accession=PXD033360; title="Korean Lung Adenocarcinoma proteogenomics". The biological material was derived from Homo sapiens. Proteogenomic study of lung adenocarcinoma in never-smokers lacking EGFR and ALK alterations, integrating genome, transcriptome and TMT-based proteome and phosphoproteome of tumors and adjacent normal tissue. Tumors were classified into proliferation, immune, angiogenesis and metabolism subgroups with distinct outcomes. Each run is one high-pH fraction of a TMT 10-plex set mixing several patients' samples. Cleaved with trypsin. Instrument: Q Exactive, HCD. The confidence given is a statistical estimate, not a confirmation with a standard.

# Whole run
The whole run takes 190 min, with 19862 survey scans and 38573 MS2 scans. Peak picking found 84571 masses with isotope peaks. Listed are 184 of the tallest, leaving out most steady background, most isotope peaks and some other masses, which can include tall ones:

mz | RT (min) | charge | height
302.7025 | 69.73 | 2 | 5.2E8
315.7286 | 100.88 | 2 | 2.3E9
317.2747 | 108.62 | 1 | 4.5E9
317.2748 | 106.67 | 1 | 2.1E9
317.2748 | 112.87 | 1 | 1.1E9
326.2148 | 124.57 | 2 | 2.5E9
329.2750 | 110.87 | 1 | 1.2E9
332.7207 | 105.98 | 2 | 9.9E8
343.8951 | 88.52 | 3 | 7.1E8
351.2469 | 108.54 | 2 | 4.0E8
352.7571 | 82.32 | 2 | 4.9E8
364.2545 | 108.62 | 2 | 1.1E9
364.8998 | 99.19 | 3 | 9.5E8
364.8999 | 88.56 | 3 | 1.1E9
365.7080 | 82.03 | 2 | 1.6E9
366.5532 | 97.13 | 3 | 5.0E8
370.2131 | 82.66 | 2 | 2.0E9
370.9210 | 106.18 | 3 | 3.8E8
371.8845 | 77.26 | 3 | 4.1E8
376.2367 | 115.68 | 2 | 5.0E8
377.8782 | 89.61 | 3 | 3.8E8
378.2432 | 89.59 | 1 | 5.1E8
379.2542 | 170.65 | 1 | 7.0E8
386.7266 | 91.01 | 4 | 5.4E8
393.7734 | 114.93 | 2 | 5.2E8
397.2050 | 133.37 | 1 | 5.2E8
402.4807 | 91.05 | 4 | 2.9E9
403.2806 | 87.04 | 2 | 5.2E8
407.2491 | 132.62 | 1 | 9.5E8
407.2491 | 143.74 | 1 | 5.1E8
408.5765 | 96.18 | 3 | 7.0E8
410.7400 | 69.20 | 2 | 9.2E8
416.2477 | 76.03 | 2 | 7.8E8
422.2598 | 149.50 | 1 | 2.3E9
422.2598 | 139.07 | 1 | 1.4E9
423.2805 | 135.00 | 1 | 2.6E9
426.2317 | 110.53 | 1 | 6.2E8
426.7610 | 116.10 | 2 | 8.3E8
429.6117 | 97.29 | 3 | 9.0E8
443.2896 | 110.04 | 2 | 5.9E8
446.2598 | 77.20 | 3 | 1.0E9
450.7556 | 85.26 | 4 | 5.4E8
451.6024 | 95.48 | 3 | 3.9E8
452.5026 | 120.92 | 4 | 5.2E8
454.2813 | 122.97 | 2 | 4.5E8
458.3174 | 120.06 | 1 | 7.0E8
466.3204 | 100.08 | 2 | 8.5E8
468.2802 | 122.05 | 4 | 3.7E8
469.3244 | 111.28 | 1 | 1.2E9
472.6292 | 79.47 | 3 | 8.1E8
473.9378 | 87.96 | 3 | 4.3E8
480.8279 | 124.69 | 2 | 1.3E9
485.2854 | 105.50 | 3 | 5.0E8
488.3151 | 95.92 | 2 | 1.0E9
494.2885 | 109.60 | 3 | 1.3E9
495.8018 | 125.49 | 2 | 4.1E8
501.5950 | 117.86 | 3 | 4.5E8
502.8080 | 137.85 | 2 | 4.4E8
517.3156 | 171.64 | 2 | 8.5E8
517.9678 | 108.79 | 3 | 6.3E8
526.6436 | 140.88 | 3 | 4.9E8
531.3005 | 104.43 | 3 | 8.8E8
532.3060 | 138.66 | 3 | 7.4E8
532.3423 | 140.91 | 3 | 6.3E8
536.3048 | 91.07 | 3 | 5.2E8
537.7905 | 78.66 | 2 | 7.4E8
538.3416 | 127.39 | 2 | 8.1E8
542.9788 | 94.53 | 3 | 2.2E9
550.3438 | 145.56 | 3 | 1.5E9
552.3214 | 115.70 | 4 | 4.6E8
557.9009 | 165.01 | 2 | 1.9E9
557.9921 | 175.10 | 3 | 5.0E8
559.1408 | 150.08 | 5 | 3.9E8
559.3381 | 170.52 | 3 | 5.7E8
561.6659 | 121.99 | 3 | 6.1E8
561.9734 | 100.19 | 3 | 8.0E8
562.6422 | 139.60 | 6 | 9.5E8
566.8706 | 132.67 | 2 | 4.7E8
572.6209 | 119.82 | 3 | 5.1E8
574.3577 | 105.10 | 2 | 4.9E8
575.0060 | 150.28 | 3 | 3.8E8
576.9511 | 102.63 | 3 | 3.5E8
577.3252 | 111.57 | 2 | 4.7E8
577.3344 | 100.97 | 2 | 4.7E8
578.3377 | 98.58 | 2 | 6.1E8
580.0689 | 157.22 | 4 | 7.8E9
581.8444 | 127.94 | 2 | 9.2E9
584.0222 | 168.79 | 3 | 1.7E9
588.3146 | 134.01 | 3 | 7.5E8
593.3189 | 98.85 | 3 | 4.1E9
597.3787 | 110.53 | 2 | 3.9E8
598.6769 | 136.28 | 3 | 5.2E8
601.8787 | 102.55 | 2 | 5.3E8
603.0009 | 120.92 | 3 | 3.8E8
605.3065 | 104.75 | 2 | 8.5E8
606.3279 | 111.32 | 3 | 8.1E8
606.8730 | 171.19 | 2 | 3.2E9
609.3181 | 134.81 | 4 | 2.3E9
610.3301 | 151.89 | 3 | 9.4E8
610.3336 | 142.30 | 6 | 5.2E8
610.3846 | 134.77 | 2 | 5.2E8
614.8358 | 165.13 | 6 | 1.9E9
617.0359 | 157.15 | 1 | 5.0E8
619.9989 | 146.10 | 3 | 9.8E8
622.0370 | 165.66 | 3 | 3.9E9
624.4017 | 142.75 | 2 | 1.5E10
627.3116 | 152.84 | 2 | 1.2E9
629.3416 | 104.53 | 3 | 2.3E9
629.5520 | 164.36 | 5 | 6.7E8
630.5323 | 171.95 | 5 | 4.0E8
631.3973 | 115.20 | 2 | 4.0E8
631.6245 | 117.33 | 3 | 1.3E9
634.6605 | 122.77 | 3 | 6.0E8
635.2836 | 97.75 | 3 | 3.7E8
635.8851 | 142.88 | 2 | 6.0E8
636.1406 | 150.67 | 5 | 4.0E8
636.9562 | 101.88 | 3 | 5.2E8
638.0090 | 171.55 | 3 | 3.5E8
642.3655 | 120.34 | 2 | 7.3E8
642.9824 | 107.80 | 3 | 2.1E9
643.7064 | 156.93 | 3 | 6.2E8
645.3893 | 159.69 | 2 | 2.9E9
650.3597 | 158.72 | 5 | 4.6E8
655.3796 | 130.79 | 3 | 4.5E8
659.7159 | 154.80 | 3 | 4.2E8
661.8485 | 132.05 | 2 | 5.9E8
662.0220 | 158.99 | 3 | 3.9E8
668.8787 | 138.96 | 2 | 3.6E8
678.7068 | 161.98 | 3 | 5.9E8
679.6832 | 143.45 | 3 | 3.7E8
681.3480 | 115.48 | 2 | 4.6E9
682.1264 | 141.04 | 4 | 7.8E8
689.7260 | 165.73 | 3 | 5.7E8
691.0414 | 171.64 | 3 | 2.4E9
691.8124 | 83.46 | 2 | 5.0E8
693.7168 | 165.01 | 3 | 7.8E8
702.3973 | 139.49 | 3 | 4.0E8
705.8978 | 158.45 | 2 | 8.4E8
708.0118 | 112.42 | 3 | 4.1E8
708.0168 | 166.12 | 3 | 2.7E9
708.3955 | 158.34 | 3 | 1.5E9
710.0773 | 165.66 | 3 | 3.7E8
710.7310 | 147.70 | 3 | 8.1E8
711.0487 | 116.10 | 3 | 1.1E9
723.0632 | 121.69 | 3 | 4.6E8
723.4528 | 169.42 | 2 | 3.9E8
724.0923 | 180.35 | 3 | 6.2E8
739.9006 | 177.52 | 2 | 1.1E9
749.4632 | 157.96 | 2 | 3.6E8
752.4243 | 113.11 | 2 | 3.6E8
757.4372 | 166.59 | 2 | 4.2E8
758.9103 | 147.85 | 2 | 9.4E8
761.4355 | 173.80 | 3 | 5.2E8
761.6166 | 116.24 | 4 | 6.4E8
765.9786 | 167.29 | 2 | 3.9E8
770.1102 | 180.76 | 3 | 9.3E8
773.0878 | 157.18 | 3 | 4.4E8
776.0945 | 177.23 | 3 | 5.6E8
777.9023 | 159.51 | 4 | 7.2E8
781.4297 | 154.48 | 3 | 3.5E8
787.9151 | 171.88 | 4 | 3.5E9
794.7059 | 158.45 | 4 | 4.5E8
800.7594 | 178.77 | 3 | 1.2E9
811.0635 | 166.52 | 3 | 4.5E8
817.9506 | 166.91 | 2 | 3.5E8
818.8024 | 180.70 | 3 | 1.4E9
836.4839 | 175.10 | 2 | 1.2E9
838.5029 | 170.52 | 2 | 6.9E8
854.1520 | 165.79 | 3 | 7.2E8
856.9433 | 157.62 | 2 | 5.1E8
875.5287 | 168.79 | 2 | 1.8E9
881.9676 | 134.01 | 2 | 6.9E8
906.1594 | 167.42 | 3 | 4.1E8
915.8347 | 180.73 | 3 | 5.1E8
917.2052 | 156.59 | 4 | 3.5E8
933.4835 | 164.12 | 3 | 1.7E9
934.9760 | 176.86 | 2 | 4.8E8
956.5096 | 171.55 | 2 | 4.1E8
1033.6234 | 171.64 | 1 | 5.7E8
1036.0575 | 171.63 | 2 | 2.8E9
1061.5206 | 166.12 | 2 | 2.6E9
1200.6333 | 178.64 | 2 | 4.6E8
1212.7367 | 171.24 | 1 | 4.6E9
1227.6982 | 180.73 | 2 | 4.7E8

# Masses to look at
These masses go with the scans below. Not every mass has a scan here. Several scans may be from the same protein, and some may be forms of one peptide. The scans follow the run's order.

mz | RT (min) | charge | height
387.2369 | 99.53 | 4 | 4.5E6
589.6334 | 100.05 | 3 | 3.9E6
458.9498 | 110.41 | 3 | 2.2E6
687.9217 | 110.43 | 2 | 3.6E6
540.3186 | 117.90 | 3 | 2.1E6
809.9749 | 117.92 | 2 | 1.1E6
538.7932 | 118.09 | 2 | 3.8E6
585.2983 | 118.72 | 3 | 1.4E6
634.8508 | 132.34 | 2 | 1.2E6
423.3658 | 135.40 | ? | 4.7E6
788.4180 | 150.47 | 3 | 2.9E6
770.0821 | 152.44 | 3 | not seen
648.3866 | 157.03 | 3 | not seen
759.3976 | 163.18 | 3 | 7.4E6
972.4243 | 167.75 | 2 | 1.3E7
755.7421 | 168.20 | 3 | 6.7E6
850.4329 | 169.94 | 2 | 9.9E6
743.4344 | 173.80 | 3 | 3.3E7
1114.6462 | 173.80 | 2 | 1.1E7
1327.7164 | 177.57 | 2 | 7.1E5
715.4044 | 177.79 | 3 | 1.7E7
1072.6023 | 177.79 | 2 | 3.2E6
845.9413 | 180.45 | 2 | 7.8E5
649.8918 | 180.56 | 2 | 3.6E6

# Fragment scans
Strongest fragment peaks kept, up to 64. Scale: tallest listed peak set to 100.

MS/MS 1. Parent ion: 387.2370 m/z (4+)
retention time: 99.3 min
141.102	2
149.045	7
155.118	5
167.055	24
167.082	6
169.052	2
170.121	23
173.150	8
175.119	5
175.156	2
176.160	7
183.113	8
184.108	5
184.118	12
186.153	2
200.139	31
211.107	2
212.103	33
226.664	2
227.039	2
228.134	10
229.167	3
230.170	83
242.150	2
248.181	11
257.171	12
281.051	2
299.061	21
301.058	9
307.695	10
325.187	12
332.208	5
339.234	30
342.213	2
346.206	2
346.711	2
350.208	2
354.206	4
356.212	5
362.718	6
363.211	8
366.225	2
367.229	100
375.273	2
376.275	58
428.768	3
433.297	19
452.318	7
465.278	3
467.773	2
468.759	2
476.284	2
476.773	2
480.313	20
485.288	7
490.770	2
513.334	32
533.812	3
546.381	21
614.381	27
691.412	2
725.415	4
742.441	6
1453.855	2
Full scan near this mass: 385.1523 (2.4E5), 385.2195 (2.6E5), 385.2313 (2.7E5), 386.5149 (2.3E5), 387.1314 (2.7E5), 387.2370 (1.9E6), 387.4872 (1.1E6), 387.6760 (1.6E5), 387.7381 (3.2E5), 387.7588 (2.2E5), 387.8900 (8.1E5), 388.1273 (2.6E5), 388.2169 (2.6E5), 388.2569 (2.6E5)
Peak labels: y1 376.275 | y2 513.334 | y2^2 257.171 | y3 614.381 | y3^2 307.695 | y4 742.441 | y6^2 485.288 | y7^2 533.812 | y7^3 356.212 | b1 367.229 | b1^2 184.118 | b2 480.313 | b4 691.412 | b4^2 346.206 | y4-NH3 725.415 | y4-H2O^2 362.718 | y4-NH3^2 363.211 | y6-H2O^2 476.284 | y6-NH3^2 476.773 | a1 339.234 | a2 452.318 | int. PN-CO 184.108 | int. NL-CO 200.139 | int. PN 212.103 | int. NL 228.134 | int. LQ 242.150 | int. LPN 325.187 | whole tag 230.170
Candidates:
- [TMT6plex]-HLPNLQTHK[TMT6plex] | 99%
Protein: TP53-binding protein 1 (TP53BP1, Q12888)

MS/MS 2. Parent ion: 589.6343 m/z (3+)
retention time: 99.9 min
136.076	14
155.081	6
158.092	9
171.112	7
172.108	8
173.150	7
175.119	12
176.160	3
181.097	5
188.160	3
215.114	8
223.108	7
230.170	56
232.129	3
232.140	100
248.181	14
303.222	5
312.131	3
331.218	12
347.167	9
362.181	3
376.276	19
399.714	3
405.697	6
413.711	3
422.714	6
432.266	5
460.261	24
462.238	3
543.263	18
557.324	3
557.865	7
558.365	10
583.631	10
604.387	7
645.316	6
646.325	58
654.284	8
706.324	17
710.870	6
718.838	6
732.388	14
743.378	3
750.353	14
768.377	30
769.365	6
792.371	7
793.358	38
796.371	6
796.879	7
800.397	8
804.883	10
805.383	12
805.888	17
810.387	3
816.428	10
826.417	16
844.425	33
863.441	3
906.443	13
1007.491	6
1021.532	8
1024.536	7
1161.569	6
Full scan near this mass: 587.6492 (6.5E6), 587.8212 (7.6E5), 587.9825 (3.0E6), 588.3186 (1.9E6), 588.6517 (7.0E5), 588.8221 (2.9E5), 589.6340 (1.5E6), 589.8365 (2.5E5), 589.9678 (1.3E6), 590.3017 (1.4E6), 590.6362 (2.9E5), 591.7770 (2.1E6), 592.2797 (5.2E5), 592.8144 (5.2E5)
Peak labels: y1 175.119 | y2 232.140 | y3 347.167 | y6^2 362.181 | y7 810.387 | y7^2 405.697 | y8^2 462.238 | y13^2 718.838 | b1 331.218 | b2 460.261 | b4 646.325 | b5 743.378 | b6 844.425 | b11^2 710.870 | b12^2 768.377 | y1-NH3 158.092 | y2-NH3 215.114 | y5-NH3 543.263 | y6-NH3 706.324 | y7-H2O 792.371 | y7-NH3 793.358 | y8-NH3 906.443 | y9-NH3 1007.491 | y11-NH3 1161.569 | y12-H2O^2 645.316 | b6-H2O 826.417 | a1 303.222 | a2 432.266 | a6 816.428 | p-H2O^3 583.631 | int. GP 155.081 | Y immonium 136.076 | whole tag 230.170
Candidates:
- [TMT6plex]-TEEGPTLSYGRDGR | 99%
Protein: Matrin-3 (MATR3, P43243)

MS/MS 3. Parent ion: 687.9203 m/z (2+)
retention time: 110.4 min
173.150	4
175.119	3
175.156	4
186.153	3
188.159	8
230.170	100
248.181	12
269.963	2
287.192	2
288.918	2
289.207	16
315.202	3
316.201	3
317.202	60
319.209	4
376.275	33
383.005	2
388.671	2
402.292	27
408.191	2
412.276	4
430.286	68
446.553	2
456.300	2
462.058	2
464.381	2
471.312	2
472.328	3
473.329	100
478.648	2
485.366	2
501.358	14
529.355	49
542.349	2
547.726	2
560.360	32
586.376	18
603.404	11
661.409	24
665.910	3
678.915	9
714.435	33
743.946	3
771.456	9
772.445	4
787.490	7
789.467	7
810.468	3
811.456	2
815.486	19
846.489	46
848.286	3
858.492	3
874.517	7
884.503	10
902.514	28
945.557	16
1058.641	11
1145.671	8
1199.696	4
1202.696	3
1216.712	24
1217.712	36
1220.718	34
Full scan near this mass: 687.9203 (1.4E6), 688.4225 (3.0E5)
Peak labels: y1 376.275 | y2 473.329 | y3 560.360 | y4 661.409 | y5 789.467 | y6 846.489 | y7 945.557 | y8 1058.641 | b1 317.202 | b2 430.286 | b3 529.355 | b4 586.376 | b5 714.435 | b6 815.486 | b7 902.514 | y2-NH3 456.300 | y3-H2O 542.349 | y5-H2O 771.456 | y5-NH3 772.445 | b2-H2O 412.276 | b7-H2O 884.503 | a1 289.207 | a2 402.292 | a3 501.358 | a6 787.490 | a7 874.517 | p-H2O^2 678.915 | whole tag 230.170
Candidates:
- [TMT6plex]-SLVGQTSPK[TMT6plex] | 99%
Protein: Nucleolar protein 58 (NOP58, Q9Y2X3)

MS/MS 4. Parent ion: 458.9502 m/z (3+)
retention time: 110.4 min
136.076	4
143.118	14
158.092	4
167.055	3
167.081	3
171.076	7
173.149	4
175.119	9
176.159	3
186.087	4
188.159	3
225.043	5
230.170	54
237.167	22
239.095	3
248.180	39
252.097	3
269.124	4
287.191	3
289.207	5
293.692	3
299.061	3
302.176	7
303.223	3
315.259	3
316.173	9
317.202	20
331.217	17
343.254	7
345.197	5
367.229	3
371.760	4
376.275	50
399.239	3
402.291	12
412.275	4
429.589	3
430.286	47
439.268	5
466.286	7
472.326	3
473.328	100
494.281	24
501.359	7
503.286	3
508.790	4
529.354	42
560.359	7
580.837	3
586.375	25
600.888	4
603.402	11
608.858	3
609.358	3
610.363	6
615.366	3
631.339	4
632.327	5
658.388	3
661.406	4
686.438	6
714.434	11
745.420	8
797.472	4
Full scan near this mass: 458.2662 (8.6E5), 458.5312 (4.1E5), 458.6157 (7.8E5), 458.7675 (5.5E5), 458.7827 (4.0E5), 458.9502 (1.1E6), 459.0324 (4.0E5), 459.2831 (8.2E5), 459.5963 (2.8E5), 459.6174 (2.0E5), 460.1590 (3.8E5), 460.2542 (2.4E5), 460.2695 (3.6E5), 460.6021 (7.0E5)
Same neutral mass as scan 3, in a different charge state and at about the same time. The peaks in common include that scan's b2, b3, b4, b5, y1, y2, y3 and y4.
Peak labels: y1 376.275 | y2 473.328 | y2^2 237.167 | y3 560.359 | y4 661.406 | b1 317.202 | b2 430.286 | b3 529.354 | b4 586.375 | b5 714.434 | b2-H2O 412.275 | b6-H2O 797.472 | a1 289.207 | a2 402.291 | a3 501.359 | a5 686.438 | int. GQ-CO 158.092 | int. GQ 186.087 | whole tag 230.170
Candidates:
- [TMT6plex]-SLVGQTSPK[TMT6plex] | 99%
Protein: Nucleolar protein 58 (NOP58, Q9Y2X3)

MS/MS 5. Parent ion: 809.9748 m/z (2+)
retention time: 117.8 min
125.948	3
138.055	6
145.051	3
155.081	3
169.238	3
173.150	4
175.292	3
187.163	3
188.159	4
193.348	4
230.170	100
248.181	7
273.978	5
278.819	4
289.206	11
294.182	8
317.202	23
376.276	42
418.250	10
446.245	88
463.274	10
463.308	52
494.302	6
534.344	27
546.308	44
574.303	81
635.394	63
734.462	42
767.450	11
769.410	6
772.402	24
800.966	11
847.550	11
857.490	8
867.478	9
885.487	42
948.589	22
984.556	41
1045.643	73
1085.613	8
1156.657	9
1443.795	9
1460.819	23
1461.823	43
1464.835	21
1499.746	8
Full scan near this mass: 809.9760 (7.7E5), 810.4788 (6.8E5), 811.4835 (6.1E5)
Peak labels: y1 376.276 | y2 463.308 | y3 534.344 | y4 635.394 | y5 734.462 | y6 847.550 | y7 948.589 | y8 1045.643 | b1 317.202 | b2 446.245 | b3 574.303 | b5 772.402 | b6 885.487 | b7 984.556 | b8 1085.613 | b6-H2O 867.478 | a1 289.206 | a2 418.250 | a3 546.308 | a6 857.490 | p-H2O^2 800.966 | whole tag 230.170
Candidates:
- [TMT6plex]-SEQPTLVTASK[TMT6plex] | 99%
Protein: WD repeat-containing protein 75 (WDR75, Q8IWA0)

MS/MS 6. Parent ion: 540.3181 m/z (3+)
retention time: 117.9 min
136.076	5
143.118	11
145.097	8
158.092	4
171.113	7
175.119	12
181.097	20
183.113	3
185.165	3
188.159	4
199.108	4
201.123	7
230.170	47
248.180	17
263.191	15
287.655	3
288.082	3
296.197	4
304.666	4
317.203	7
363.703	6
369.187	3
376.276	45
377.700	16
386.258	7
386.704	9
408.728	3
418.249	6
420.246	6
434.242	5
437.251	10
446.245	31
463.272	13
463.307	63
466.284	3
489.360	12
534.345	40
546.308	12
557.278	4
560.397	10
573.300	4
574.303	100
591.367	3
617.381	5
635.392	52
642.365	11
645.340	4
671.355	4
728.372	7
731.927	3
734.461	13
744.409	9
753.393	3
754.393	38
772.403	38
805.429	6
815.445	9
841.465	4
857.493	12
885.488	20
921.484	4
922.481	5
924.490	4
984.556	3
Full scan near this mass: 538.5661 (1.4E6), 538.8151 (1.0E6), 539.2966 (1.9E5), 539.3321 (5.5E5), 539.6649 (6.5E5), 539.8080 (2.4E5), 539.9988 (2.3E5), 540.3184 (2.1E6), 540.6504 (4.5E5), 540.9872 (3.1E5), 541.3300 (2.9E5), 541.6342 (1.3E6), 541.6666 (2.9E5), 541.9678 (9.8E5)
Same neutral mass as scan 5, in a different charge state and at about the same time. Shared peaks include scan 5's b5, b6, b7, y1, y2, y3, y4 and y5.
Peak labels: y1 376.276 | y2 463.307 | y3 534.345 | y4 635.392 | y5 734.461 | b1 317.203 | b2 446.245 | b3 574.303 | b4 671.355 | b5 772.403 | b6 885.488 | b7 984.556 | y4-H2O 617.381 | y7-NH3^2 466.284 | b3-NH3 557.278 | b5-H2O 754.393 | a2 418.249 | a3 546.308 | a5 744.409 | a6 857.493 | int. PT-CO 171.113 | int. PT-H2O 181.097 | int. VT-H2O 183.113 | int. PT 199.108 | int. VT 201.123 | whole tag 230.170
Candidates:
- [TMT6plex]-SEQPTLVTASK[TMT6plex] | 99%
Protein: WD repeat-containing protein 75 (WDR75, Q8IWA0)

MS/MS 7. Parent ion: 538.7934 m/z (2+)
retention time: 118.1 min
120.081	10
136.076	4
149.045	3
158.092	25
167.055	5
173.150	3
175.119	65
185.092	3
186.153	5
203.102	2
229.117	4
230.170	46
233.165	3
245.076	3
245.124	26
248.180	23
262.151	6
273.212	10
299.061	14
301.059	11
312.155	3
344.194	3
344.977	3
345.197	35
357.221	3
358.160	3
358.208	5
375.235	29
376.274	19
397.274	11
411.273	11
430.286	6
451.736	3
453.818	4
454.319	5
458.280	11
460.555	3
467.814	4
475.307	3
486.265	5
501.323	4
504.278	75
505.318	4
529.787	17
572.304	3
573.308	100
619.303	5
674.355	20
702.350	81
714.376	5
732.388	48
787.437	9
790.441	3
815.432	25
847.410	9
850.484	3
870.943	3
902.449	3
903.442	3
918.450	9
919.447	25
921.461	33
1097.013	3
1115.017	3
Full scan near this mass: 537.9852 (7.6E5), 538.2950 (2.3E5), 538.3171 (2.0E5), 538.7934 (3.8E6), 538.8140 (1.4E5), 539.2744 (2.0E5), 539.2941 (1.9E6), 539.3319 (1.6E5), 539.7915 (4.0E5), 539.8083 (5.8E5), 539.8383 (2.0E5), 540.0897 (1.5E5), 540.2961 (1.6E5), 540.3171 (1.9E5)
Peak labels: y1 175.119 | y2 262.151 | y3 375.235 | y4 504.278 | y5 619.303 | y6 732.388 | b1 345.197 | b2 458.280 | b3 573.308 | b4 702.350 | b5 815.432 | y1-NH3 158.092 | y2-NH3 245.124 | y3-H2O 357.221 | y3-NH3 358.208 | y4-H2O 486.265 | y6-H2O 714.376 | a2 430.286 | a4 674.355 | a5 787.437 | p-H2O^2 529.787 | int. LD 229.117 | int. DE 245.076 | int. LDE 358.160 | whole tag 230.170
Candidates:
- [TMT6plex]-DLDELSR | 99%
Protein: Matrin-3 (MATR3, P43243)

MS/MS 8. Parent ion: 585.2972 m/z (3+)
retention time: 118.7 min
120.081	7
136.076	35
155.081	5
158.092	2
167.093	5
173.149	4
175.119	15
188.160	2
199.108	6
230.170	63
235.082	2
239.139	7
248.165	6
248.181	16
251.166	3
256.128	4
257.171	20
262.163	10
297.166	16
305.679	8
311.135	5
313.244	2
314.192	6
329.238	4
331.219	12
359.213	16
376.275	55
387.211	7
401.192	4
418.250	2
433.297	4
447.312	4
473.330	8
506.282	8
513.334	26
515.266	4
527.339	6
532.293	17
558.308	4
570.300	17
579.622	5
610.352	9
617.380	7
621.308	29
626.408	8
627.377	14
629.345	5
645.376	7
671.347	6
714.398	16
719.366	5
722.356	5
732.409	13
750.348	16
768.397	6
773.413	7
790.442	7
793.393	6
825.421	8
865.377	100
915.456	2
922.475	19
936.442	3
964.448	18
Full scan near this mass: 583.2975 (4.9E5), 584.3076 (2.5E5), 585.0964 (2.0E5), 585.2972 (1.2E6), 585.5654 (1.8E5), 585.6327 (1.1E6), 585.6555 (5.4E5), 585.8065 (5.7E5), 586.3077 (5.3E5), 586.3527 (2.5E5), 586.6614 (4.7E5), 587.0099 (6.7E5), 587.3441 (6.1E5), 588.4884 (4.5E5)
Peak labels: y1 376.275 | y2 513.334 | y2^2 257.171 | y3 627.377 | y3^2 314.192 | y4 790.442 | b1 359.213 | b2 506.282 | b3 621.308 | b4 750.348 | b5 865.377 | b6 964.448 | y3-NH3 610.352 | y3-NH3^2 305.679 | y4-NH3 773.413 | y4-NH3^2 387.211 | a1 331.219 | a4 722.356 | p-NH3^3 579.622 | F immonium 120.081 | Y immonium 136.076 | whole tag 230.170
Candidates:
- [TMT6plex]-EFDEDVYNHK[TMT6plex] | 99%
Protein: Elongator complex protein 4 (ELP4, Q96EB1)

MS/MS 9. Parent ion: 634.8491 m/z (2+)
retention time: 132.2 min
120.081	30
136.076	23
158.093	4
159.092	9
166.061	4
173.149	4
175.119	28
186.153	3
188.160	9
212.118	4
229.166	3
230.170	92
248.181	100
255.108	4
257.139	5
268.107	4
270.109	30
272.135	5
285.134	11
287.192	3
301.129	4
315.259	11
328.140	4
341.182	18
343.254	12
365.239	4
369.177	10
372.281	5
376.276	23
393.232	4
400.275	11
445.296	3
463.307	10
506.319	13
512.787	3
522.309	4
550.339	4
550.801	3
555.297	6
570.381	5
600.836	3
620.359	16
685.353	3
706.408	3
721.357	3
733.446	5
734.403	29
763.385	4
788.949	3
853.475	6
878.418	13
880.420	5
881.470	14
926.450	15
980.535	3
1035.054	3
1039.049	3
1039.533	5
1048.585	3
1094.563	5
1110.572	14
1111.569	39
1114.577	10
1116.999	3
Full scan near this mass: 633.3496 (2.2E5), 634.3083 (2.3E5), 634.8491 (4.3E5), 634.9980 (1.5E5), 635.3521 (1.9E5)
Peak labels: y1 175.119 | y6 763.385 | y7 926.450 | b1 343.254 | b2 506.319 | b3 620.359 | b4 734.403 | b5 881.470 | b6 980.535 | y1-NH3 158.093 | y2-NH3 272.135 | a1 315.259 | a4 706.408 | a5 853.475 | F immonium 120.081 | Y immonium 136.076 | whole tag 230.170
Candidates:
- [TMT6plex]-LYNNFVNR | 99%
Protein: Unconventional myosin-Vc (MYO5C, Q9NQX4)

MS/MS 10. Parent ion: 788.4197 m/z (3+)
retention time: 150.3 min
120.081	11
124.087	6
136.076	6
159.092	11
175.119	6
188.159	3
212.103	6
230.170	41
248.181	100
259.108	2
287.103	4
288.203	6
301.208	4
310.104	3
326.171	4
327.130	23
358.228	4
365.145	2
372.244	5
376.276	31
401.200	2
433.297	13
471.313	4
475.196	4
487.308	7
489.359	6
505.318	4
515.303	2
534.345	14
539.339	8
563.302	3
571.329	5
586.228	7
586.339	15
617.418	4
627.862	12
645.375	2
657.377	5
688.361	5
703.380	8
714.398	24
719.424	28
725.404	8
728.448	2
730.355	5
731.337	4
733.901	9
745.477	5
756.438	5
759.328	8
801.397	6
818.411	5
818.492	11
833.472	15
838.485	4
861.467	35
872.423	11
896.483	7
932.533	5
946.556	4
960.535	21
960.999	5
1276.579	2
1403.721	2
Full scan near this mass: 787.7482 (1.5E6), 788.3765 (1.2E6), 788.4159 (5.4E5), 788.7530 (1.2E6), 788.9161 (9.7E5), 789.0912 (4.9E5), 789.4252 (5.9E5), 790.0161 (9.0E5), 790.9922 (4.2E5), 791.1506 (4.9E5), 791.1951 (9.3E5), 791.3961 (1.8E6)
Peak labels: y1 376.276 | y2 433.297 | y3 534.345 | y5 719.424 | y6 818.492 | y7 946.556 | y11 1403.721 | b1 301.208 | b2 372.244 | b3 471.313 | b4 586.339 | b5 657.377 | b6 714.398 | b7 861.467 | b8 960.535 | y4-NH3 645.375 | a7 833.472 | int. PND 327.130 | int. PNDMQ 586.228 | F immonium 120.081 | whole tag 230.170
Candidates:
- [TMT6plex]-AAVDAGFVPNDMQVGQTGK[TMT6plex] | 99%
Protein: Electron transfer flavoprotein subunit alpha, mitochondrial (ETFA, P13804)

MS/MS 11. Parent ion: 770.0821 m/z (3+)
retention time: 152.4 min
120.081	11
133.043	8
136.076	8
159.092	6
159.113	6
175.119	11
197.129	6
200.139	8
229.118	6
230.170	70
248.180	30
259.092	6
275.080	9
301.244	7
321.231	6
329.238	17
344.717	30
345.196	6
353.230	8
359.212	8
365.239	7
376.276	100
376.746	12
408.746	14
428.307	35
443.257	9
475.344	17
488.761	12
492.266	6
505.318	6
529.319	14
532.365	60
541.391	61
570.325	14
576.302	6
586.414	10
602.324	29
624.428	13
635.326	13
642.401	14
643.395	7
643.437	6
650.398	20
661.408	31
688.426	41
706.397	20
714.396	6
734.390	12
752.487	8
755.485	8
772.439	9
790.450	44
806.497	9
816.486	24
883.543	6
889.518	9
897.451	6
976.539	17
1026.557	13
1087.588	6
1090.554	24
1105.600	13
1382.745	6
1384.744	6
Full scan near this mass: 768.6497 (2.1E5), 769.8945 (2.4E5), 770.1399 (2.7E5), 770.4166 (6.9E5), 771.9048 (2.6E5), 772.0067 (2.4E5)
Peak labels: y1 376.276 | y2 475.344 | y3 532.365 | y4 661.408 | y5 790.450 | y6 889.518 | y8 1105.600 | b1 329.238 | b2 428.307 | b3 541.391 | b4 688.426 | b5 816.486 | b7 1090.554 | y4-H2O 643.395 | y5-H2O 772.439 | y8-H2O 1087.588 | b4-CH4SO 624.428 | b5-CH4SO 752.487 | b7-CH4SO 1026.557 | a1 301.244 | int. VE 229.118 | int. EE 259.092 | int. C[Carbamidomethyl]N 275.080 | C(cam) immonium 133.043 | whole tag 230.170
Candidates:
- [TMT6plex]-VVLM[Oxidation]QC[Carbamidomethyl]NIESVEEGVK[TMT6plex] | 99%
Protein: Nuclear receptor-binding protein (NRBP1, Q9UHY1)

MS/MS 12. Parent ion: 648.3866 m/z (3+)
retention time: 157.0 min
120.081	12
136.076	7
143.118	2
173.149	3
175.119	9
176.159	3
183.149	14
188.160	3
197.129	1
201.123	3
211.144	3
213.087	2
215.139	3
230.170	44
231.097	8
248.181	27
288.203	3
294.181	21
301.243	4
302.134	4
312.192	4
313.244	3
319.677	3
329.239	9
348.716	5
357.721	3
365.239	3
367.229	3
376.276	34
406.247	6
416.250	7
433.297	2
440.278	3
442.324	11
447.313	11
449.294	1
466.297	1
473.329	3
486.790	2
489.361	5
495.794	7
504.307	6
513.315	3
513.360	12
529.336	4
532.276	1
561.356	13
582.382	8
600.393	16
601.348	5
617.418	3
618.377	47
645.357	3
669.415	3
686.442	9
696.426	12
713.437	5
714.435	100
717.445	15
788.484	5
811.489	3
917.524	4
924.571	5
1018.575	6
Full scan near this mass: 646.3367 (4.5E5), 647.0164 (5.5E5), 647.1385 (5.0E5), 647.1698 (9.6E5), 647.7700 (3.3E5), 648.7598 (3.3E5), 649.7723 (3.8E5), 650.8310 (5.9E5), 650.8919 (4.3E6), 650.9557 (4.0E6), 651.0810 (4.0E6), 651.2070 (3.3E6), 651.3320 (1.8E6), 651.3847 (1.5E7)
Peak labels: y1 376.276 | y2 447.313 | y3 561.356 | y4 618.377 | y5 717.445 | y6 788.484 | y7 917.524 | y8 1018.575 | b1 329.239 | b2 442.324 | b3 513.360 | b4 600.393 | b5 714.435 | b6 811.489 | b7 924.571 | y4-NH3 601.348 | b4-H2O 582.382 | b5-H2O 696.426 | a1 301.243 | a5 686.442 | int. PI-CO 183.149 | int. IT-H2O 197.129 | int. PI 211.144 | int. TE-H2O 213.087 | int. IT 215.139 | int. TE 231.097 | int. PIT-H2O 294.181 | int. TEA 302.134 | int. PIT 312.192 | whole tag 230.170
Candidates:
- [TMT6plex]-VLASNPITEAVGNAK[TMT6plex] as its M+1 isotope | 99%
Protein: Unconventional myosin-Vc (MYO5C, Q9NQX4)

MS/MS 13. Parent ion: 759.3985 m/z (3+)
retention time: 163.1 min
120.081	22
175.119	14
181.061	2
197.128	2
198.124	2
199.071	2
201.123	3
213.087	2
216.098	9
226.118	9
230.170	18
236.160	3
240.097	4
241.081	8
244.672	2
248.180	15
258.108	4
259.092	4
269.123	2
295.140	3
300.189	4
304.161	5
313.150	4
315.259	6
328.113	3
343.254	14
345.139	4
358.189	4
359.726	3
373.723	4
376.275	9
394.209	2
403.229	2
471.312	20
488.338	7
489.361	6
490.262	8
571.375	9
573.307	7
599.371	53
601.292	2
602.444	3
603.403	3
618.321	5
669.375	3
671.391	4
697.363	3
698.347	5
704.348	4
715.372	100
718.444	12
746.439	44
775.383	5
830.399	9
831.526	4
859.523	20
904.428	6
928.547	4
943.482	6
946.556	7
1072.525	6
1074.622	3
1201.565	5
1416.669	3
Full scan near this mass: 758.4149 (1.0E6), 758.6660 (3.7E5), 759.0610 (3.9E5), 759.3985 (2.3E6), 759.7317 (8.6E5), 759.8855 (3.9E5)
Peak labels: y1 175.119 | y2 304.161 | y3 403.229 | y4 490.262 | y5 618.321 | y6 715.372 | y6^2 358.189 | y7 830.399 | y8 943.482 | y9 1072.525 | y10 1201.565 | y10^2 601.292 | y12 1416.669 | b1 343.254 | b2 471.312 | b3 599.371 | b4 746.439 | b5 859.523 | b6 946.556 | b7 1074.622 | y6-H2O 697.363 | y6-NH3 698.347 | b6-H2O 928.547 | a1 315.259 | a3 571.375 | a4 718.444 | a5 831.526 | int. PQ-CO 198.124 | int. LS 201.123 | int. DP 213.087 | int. SQ 216.098 | int. PQ 226.118 | int. QE-H2O 240.097 | int. EE-H2O 241.081 | int. QE 258.108 | int. EE 259.092 | int. PQS-H2O 295.140 | int. PQS 313.150 | int. SQE 345.139 | F immonium 120.081 | whole tag 230.170
Candidates:
- [TMT6plex]-IQQFLSQEELDPQSVER as its M+1 isotope | 99%
Protein: ATP-binding cassette sub-family C member 3 (ABCC3, O15438)

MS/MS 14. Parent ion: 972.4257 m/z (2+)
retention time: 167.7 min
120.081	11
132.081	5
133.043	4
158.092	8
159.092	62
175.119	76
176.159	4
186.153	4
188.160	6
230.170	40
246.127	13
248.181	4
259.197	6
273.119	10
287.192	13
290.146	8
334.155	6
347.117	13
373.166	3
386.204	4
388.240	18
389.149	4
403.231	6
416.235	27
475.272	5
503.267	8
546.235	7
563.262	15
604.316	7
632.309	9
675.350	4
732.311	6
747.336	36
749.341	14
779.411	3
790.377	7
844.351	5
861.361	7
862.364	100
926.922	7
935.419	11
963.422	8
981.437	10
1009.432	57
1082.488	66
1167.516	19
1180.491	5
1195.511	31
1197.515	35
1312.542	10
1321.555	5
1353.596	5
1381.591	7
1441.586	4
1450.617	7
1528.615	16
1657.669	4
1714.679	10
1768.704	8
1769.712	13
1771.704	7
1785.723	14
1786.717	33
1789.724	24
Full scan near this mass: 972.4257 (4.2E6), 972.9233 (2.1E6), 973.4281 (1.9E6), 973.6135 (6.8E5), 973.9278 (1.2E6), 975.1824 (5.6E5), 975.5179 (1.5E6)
Peak labels: y1 175.119 | y2 290.146 | y3 403.231 | y4 563.262 | y5 749.341 | y6 935.419 | y7 1082.488 | y8 1197.515 | y9 1312.542 | y10 1441.586 | y11 1528.615 | y12 1657.669 | b1 287.192 | b2 416.235 | b3 503.267 | b4 632.309 | b5 747.336 | b6 862.364 | b7 1009.432 | b8 1195.511 | b9 1381.591 | y1-NH3 158.092 | y2-NH3 273.119 | y3-NH3 386.204 | y4-NH3 546.235 | y5-NH3 732.311 | y8-NH3 1180.491 | b6-H2O 844.351 | a1 259.197 | a2 388.240 | a3 475.272 | a4 604.316 | a7 981.437 | a8 1167.516 | a9 1353.596 | p-H2O^2 963.422 | int. FW 334.155 | int. WC[Carbamidomethyl] 347.117 | int. WW 373.166 | int. C[Carbamidomethyl]ID 389.149 | F immonium 120.081 | C(cam) immonium 133.043 | W immonium 159.092 | whole tag 230.170
Candidates:
- [TMT6plex]-GESEDDFWWC[Carbamidomethyl]IDR | 99%
Protein: S-adenosylhomocysteine hydrolase-like protein 1 (AHCYL1, O43865) (or a close relative)

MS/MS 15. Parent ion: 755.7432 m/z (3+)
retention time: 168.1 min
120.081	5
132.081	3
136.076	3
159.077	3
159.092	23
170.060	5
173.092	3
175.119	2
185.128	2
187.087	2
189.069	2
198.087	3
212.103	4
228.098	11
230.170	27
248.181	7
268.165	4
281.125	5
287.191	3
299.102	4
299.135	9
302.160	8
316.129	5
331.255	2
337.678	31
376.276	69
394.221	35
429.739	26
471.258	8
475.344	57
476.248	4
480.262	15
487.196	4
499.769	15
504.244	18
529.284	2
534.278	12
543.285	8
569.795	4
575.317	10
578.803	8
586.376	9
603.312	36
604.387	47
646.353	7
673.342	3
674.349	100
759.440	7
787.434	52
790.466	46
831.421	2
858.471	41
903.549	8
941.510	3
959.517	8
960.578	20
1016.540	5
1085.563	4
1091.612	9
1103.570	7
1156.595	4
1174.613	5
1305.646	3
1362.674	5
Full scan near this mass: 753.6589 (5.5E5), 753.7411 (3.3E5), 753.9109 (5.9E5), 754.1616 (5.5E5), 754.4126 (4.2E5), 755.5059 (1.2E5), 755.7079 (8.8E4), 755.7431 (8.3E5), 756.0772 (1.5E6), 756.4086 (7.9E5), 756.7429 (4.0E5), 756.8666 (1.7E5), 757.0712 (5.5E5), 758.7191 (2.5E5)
Peak labels: y1 376.276 | y2 475.344 | y3 604.387 | y4 790.466 | y5 903.549 | y6 960.578 | y7 1091.612 | b1 287.191 | b3 504.244 | b4 603.312 | b5 674.349 | b6 787.434 | b7 858.471 | b8 959.517 | b9 1016.540 | b10 1103.570 | b11 1174.613 | b12 1305.646 | b13 1362.674 | y3-H2O 586.376 | b8-H2O 941.510 | b10-H2O 1085.563 | b11-H2O 1156.595 | a3 476.248 | a4 575.317 | a5 646.353 | a6 759.440 | int. TG 159.077 | int. AT 173.092 | int. AL 185.128 | int. MG 189.069 | int. WE 316.129 | W immonium 159.092 | whole tag 230.170
Candidates:
- [TMT6plex]-GGC[Carbamidomethyl]VALATGSAMGLWEVK[TMT6plex] | 99%
Protein: C-type mannose receptor 2 (MRC2, Q9UBG0)

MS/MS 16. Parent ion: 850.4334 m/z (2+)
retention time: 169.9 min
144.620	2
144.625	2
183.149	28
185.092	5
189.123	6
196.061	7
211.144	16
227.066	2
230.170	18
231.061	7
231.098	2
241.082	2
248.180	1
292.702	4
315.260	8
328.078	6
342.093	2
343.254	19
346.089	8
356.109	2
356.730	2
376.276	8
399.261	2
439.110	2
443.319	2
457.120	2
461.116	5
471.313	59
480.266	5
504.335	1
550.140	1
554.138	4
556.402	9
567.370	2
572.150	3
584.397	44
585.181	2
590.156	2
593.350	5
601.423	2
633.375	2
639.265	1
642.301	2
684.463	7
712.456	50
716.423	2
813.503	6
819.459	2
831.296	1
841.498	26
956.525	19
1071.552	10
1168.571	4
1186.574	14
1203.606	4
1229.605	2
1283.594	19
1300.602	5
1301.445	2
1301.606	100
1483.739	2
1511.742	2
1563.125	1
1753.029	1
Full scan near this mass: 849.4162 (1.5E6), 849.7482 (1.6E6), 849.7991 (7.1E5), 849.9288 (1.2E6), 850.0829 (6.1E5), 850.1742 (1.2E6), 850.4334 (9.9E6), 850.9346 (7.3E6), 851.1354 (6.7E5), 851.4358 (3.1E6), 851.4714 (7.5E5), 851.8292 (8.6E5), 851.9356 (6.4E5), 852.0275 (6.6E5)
Peak labels: y2 189.123 | y4 399.261 | b1 343.254 | b2 471.313 | b3 584.397 | b4 712.456 | b5 841.498 | b6 956.525 | b7 1071.552 | b8 1186.574 | b9 1301.606 | b11 1511.742 | b3-NH3 567.370 | b8-H2O 1168.571 | b9-H2O 1283.594 | a1 315.260 | a2 443.319 | a3 556.402 | a4 684.463 | a5 813.503 | a11 1483.739 | int. PL-CO 183.149 | int. PL 211.144 | int. DD 231.061 | int. DDD 346.089 | int. DDDD 461.116 | whole tag 230.170
Candidates:
- [TMT6plex]-LQLQEDDDDPLIG | 99%
Protein: Bis(5'-adenosyl)-triphosphatase ENPP4 (ENPP4, Q9Y6X5)

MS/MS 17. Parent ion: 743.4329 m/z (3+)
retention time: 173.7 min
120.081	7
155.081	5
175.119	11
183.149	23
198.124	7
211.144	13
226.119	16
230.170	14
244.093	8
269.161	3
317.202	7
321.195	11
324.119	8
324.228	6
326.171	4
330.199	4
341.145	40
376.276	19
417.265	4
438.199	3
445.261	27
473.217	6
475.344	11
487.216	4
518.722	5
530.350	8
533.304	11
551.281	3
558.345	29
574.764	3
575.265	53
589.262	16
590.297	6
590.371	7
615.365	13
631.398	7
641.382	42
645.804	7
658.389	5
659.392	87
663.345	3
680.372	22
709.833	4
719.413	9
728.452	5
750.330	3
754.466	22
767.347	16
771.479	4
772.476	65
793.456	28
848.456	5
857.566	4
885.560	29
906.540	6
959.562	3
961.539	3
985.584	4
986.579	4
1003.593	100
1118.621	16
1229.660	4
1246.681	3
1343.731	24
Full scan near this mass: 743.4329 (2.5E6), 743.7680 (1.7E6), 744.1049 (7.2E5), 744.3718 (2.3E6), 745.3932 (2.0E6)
Peak labels: y1 175.119 | y5 533.304 | y6 680.372 | y7 793.456 | y8 906.540 | y9 1003.593 | y10 1118.621 | y11 1246.681 | y12 1343.731 | b1 317.202 | b2 445.261 | b3 558.345 | b4 659.392 | b5 772.476 | b6 885.560 | y6-NH3 663.345 | y9-H2O 985.584 | y11-NH3 1229.660 | b4-H2O 641.382 | b5-H2O 754.466 | a2 417.265 | a3 530.350 | a4 631.398 | a6 857.566 | int. IP-CO 183.149 | int. PQ-CO 198.124 | int. IP 211.144 | int. PQ 226.119 | int. QD 244.093 | int. IIP 324.228 | int. DPI 326.171 | int. PQD 341.145 | int. PQDP 438.199 | int. PQDPI 551.281 | F immonium 120.081 | whole tag 230.170 | y9-H2O 13C 986.579
Candidates:
- [TMT6plex]-SQLTIIPQDPILFSGTLR | 99%
Protein: ATP-binding cassette sub-family C member 3 (ABCC3, O15438)

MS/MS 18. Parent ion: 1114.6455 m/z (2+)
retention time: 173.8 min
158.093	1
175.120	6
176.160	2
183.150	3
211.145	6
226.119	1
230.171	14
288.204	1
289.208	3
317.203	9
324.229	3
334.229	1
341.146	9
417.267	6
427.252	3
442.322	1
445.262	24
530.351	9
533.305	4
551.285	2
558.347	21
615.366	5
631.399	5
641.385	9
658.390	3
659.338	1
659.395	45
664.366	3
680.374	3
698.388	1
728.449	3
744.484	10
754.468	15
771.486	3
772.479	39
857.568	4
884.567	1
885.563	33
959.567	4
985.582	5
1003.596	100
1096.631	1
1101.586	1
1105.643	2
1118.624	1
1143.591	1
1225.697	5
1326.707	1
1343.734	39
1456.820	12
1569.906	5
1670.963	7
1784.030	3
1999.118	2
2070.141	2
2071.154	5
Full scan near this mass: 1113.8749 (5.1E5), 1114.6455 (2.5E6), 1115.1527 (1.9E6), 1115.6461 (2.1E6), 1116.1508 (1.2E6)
The same neutral mass as scan 17, in a different charge state and at about the same time. Recurring here: that scan's b5, b6, y1, y5, y6, y9, y10 and y12.
Peak labels: y1 175.120 | y2 288.204 | y5 533.305 | y6 680.374 | y9 1003.596 | y10 1118.624 | y12 1343.734 | y13 1456.820 | y14 1569.906 | y15 1670.963 | y16 1784.030 | b1 317.203 | b2 445.262 | b3 558.347 | b4 659.395 | b5 772.479 | b6 885.563 | b9 1225.697 | y1-NH3 158.093 | y9-H2O 985.582 | y12-NH3 1326.707 | b2-H2O 427.252 | b4-H2O 641.385 | b5-H2O 754.468 | a1 289.208 | a2 417.267 | a3 530.351 | a4 631.399 | a5 744.484 | a6 857.568 | p-H2O^2 1105.643 | int. IP-CO 183.150 | int. IP 211.145 | int. PQ 226.119 | int. IIP 324.229 | int. PQD 341.146 | int. PQDPI 551.285 | int. PQDPIL 664.366 | whole tag 230.171
Candidates:
- [TMT6plex]-SQLTIIPQDPILFSGTLR | 99%
Protein: ATP-binding cassette sub-family C member 3 (ABCC3, O15438)

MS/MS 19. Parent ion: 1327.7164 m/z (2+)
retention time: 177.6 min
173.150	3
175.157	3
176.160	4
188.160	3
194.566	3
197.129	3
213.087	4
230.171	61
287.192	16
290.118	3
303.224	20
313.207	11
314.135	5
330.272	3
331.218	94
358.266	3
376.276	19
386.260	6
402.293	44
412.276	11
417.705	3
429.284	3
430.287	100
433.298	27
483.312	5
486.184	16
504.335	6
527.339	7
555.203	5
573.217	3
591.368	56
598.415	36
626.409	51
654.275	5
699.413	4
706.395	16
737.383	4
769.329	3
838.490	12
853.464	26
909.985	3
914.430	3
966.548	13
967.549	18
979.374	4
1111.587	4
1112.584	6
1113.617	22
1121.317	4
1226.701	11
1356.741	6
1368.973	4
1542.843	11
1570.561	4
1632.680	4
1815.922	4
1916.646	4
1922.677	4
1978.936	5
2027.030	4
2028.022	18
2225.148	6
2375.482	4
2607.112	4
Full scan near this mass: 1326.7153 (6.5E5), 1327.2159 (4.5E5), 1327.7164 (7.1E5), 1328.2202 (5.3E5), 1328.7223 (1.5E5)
Peak labels: y1 376.276 | y2 433.298 | y3 504.335 | y4 591.368 | y5 706.395 | y6 853.464 | y7 966.548 | y8 1113.617 | y9 1226.701 | y17 2027.030 | b1 331.218 | b2 430.287 | b3 527.339 | b4 626.409 | b6 838.490 | b9 1111.587 | y1-H2O 358.266 | b2-H2O 412.276 | a1 303.224 | a2 402.293 | a4 598.415 | int. VP 197.129 | int. PD 213.087 | int. PDT 314.135 | int. PDTGD 486.184 | int. PDTGDS 573.217 | whole tag 230.171 | y7 13C 967.549 | b9 13C 1112.584 | y17 13C 2028.022
Candidates:
- [TMT6plex]-TVPVPDTGDSVELFIFDSAGK[TMT6plex] as its M+2 isotope | 99%
Protein: Intraflagellar transport protein 27 homolog (IFT27, Q9BW83)

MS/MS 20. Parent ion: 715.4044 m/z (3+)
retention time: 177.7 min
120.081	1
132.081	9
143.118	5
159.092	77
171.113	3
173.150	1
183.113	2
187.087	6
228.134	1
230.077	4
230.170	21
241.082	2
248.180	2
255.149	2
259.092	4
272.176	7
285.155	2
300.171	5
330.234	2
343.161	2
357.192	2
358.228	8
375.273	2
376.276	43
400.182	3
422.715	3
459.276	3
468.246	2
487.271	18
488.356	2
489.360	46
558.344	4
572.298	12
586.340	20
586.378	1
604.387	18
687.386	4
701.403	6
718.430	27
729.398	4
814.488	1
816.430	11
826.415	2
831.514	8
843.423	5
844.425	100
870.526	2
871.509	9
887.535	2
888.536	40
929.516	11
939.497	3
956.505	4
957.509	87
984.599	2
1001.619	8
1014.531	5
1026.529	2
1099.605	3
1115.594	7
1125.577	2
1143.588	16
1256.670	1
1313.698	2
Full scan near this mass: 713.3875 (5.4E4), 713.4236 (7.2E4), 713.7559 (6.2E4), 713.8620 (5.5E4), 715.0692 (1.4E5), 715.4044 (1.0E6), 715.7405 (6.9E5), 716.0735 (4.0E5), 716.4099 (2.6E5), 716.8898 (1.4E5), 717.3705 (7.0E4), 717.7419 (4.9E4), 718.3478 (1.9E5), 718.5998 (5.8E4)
Peak labels: y1 376.276 | y2 489.360 | y3 604.387 | y4 718.430 | y5 831.514 | y6 888.536 | y7 1001.619 | b1 358.228 | b2 487.271 | b3 586.340 | b5 844.425 | b6 957.509 | b7 1143.588 | b8 1256.670 | b9 1313.698 | y3-H2O 586.378 | y4-NH3 701.403 | y5-NH3 814.488 | y6-H2O 870.526 | y6-NH3 871.509 | y7-NH3 984.599 | b5-H2O 826.415 | b6-H2O 939.497 | b7-H2O 1125.577 | a1 330.234 | a2 459.276 | a3 558.344 | a5 816.430 | a6 929.516 | a7 1115.594 | int. IG-CO 143.118 | int. IG 171.113 | int. LN 228.134 | int. ND 230.077 | int. EE-H2O 241.082 | int. EE 259.092 | int. LW-CO 272.176 | int. GLN 285.155 | int. LW 300.171 | int. LND 343.161 | int. WIG 357.192 | int. GLND 400.182 | W immonium 159.092 | whole tag 230.170
Candidates:
- [TMT6plex]-QEVEELWIGLNDLK[TMT6plex] | 99%
Protein: C-type mannose receptor 2 (MRC2, Q9UBG0)

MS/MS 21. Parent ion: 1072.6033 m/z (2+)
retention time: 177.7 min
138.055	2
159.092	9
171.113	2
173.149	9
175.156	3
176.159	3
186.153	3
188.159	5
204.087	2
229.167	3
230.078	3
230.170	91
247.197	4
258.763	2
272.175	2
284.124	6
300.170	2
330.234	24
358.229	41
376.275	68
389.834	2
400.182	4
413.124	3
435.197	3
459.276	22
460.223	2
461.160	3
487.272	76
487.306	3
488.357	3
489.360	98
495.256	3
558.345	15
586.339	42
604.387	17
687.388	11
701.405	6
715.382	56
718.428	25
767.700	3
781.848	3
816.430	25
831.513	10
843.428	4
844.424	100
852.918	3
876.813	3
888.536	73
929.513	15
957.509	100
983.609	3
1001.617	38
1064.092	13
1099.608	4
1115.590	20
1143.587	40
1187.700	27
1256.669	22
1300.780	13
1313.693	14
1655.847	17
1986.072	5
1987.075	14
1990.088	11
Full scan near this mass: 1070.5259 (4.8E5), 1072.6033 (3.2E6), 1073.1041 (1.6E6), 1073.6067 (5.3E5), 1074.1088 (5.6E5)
The same neutral mass as scan 20, in a different charge state and at about the same time. The peaks in common include that scan's b9, y1, y2, y3, y4, y5, y6 and y7.
Peak labels: y1 376.275 | y2 489.360 | y3 604.387 | y4 718.428 | y5 831.513 | y6 888.536 | y7 1001.617 | y8 1187.700 | y9 1300.780 | b1 358.229 | b2 487.272 | b3 586.339 | b4 715.382 | b5 844.424 | b6 957.509 | b7 1143.587 | b8 1256.669 | b9 1313.693 | b12 1655.847 | y4-NH3 701.405 | y7-H2O 983.609 | a1 330.234 | a2 459.276 | a3 558.345 | a4 687.388 | a5 816.430 | a6 929.513 | a7 1115.590 | p-NH3^2 1064.092 | int. IG 171.113 | int. ND 230.078 | int. LW-CO 272.175 | int. LW 300.170 | int. GLND 400.182 | W immonium 159.092 | whole tag 230.170
Candidates:
- [TMT6plex]-QEVEELWIGLNDLK[TMT6plex] | 99%
Protein: C-type mannose receptor 2 (MRC2, Q9UBG0)

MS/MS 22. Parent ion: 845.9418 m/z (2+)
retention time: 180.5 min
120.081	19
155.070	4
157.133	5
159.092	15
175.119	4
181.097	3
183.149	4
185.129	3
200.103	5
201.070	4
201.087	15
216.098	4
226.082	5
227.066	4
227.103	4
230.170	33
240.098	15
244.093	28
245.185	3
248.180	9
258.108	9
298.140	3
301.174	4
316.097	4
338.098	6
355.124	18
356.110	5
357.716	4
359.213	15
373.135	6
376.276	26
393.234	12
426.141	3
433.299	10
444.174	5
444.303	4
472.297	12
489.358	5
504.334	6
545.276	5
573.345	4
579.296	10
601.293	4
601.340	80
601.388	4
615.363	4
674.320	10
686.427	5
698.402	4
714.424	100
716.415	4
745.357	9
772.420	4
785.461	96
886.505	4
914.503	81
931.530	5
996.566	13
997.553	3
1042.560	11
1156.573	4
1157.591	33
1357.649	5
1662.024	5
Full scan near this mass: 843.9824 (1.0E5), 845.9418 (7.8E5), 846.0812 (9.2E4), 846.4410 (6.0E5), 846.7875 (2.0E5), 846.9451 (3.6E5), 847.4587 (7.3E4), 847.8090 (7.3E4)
Peak labels: y2 245.185 | b1 359.213 | b2 472.297 | b3 601.340 | b4 714.424 | b5 785.461 | b6 914.503 | b7 1042.560 | b8 1157.591 | b10-H2O 1357.649 | a2 444.303 | a3 573.345 | a4 686.427 | a6 886.505 | int. IA-CO 157.133 | int. IA 185.129 | int. AE 201.087 | int. QD-CO 216.098 | int. EQ-H2O 240.098 | int. QD 244.093 | int. EQ 258.108 | int. EQD-H2O 355.124 | int. EQD 373.135 | int. AEQD 444.174 | whole tag 230.170
Candidates:
- [TMT6plex]-EIEIAEQDMSALI | 99%
Protein: S-adenosylhomocysteine hydrolase-like protein 1 (AHCYL1, O43865)

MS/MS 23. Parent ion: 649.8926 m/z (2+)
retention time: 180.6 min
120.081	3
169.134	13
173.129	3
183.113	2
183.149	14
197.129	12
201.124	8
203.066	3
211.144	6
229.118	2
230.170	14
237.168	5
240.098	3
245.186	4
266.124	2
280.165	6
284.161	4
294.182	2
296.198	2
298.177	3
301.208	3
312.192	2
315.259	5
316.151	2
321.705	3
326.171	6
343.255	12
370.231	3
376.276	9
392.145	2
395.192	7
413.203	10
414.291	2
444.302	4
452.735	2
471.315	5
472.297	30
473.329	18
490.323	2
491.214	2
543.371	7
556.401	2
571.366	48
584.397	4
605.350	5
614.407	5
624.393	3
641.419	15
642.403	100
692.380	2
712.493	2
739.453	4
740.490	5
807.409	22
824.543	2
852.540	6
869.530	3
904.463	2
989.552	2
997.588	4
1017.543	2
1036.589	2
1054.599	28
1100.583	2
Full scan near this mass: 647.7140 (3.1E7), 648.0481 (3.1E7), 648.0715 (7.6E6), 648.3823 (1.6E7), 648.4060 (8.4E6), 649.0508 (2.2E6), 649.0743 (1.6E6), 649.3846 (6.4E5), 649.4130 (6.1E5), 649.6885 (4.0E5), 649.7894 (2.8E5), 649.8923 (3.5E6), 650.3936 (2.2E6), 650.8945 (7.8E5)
Peak labels: y2 245.186 | b1 343.255 | b2 472.297 | b3 571.366 | b4 642.403 | b5 739.453 | b6 852.540 | b8 1054.599 | b4-H2O 624.393 | b8-H2O 1036.589 | a1 315.259 | a2 444.302 | a3 543.371 | a4 614.407 | a6 824.543 | int. IS-CO 173.129 | int. IS-H2O 183.113 | int. PI-CO 183.149 | int. IS 201.124 | int. SD 203.066 | int. PI 211.144 | int. EV 229.118 | int. PIS-H2O 280.165 | int. PIS 298.177 | int. ISD 316.151 | int. PISD 413.203 | whole tag 230.170
Candidates:
- [TMT6plex]-LEVAPISDII | 99%
Protein: Electron transfer flavoprotein subunit alpha, mitochondrial (ETFA, P13804)

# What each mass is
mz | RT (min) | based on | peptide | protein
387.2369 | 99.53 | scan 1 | [TMT6plex]-HLPNLQTHK[TMT6plex] | TP53BP1
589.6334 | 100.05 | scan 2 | [TMT6plex]-TEEGPTLSYGRDGR | MATR3
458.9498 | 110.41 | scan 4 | [TMT6plex]-SLVGQTSPK[TMT6plex] | NOP58
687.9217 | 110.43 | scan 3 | [TMT6plex]-SLVGQTSPK[TMT6plex] | NOP58
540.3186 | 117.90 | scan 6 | [TMT6plex]-SEQPTLVTASK[TMT6plex] | WDR75
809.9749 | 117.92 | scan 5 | [TMT6plex]-SEQPTLVTASK[TMT6plex] | WDR75
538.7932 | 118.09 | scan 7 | [TMT6plex]-DLDELSR | MATR3
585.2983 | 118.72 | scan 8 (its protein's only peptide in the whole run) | [TMT6plex]-EFDEDVYNHK[TMT6plex] | ELP4 (rests on one peptide)
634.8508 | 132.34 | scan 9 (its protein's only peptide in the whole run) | [TMT6plex]-LYNNFVNR | MYO5C (rests on one peptide)
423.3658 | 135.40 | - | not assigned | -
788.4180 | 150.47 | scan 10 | [TMT6plex]-AAVDAGFVPNDMQVGQTGK[TMT6plex] | ETFA
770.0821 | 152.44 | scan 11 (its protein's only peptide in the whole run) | [TMT6plex]-VVLM[Oxidation]QC[Carbamidomethyl]NIESVEEGVK[TMT6plex] | NRBP1 (rests on one peptide)
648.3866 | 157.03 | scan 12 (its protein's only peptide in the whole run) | [TMT6plex]-VLASNPITEAVGNAK[TMT6plex] as its M+1 isotope | MYO5C (rests on one peptide)
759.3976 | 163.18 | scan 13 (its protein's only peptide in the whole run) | [TMT6plex]-IQQFLSQEELDPQSVER as its M+1 isotope | ABCC3 (rests on one peptide)
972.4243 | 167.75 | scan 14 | [TMT6plex]-GESEDDFWWC[Carbamidomethyl]IDR | AHCYL1 (or a close relative)
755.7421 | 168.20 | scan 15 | [TMT6plex]-GGC[Carbamidomethyl]VALATGSAMGLWEVK[TMT6plex] | MRC2
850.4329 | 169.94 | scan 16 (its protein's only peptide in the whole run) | [TMT6plex]-LQLQEDDDDPLIG | ENPP4 (rests on one peptide)
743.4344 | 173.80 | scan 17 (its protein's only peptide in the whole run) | [TMT6plex]-SQLTIIPQDPILFSGTLR | ABCC3 (rests on one peptide)
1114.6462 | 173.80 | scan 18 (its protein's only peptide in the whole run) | [TMT6plex]-SQLTIIPQDPILFSGTLR | ABCC3 (rests on one peptide)
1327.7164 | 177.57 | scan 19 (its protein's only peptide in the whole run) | [TMT6plex]-TVPVPDTGDSVELFIFDSAGK[TMT6plex] as its M+2 isotope | IFT27 (rests on one peptide)
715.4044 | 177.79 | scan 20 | [TMT6plex]-QEVEELWIGLNDLK[TMT6plex] | MRC2
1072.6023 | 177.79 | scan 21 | [TMT6plex]-QEVEELWIGLNDLK[TMT6plex] | MRC2
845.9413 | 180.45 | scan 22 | [TMT6plex]-EIEIAEQDMSALI | AHCYL1
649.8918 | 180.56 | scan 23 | [TMT6plex]-LEVAPISDII | ETFA

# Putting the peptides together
- Scans 2 and 7: 2 peptides of Matrin-3 (MATR3, P43243). These scans cover residues 121-127 and 150-163 of its 847 residues.
- Scans 9 and 12: 2 peptides of Unconventional myosin-Vc (MYO5C, Q9NQX4). These scans cover residues 194-208 and 525-532 of its 1742 residues.
- Scans 10 and 23: 2 peptides of Electron transfer flavoprotein subunit alpha, mitochondrial (ETFA, P13804). These scans cover residues 127-136 and 250-268 of its 333 residues.
- Scans 13, 17 and 18: 2 peptides of ATP-binding cassette sub-family C member 3 (ABCC3, O15438). These scans cover residues 602-618 and 1364-1381 of its 1527 residues.
- Scans 14 and 22: 2 peptides of S-adenosylhomocysteine hydrolase-like protein 1 (AHCYL1, O43865). These scans cover residues 119-131 and 202-214 of its 530 residues. 1 of the peptides could also come from a close relative.
- Scans 15, 20 and 21: 2 peptides of C-type mannose receptor 2 (MRC2, Q9UBG0). These scans cover residues 435-448 and 616-633 of its 1479 residues.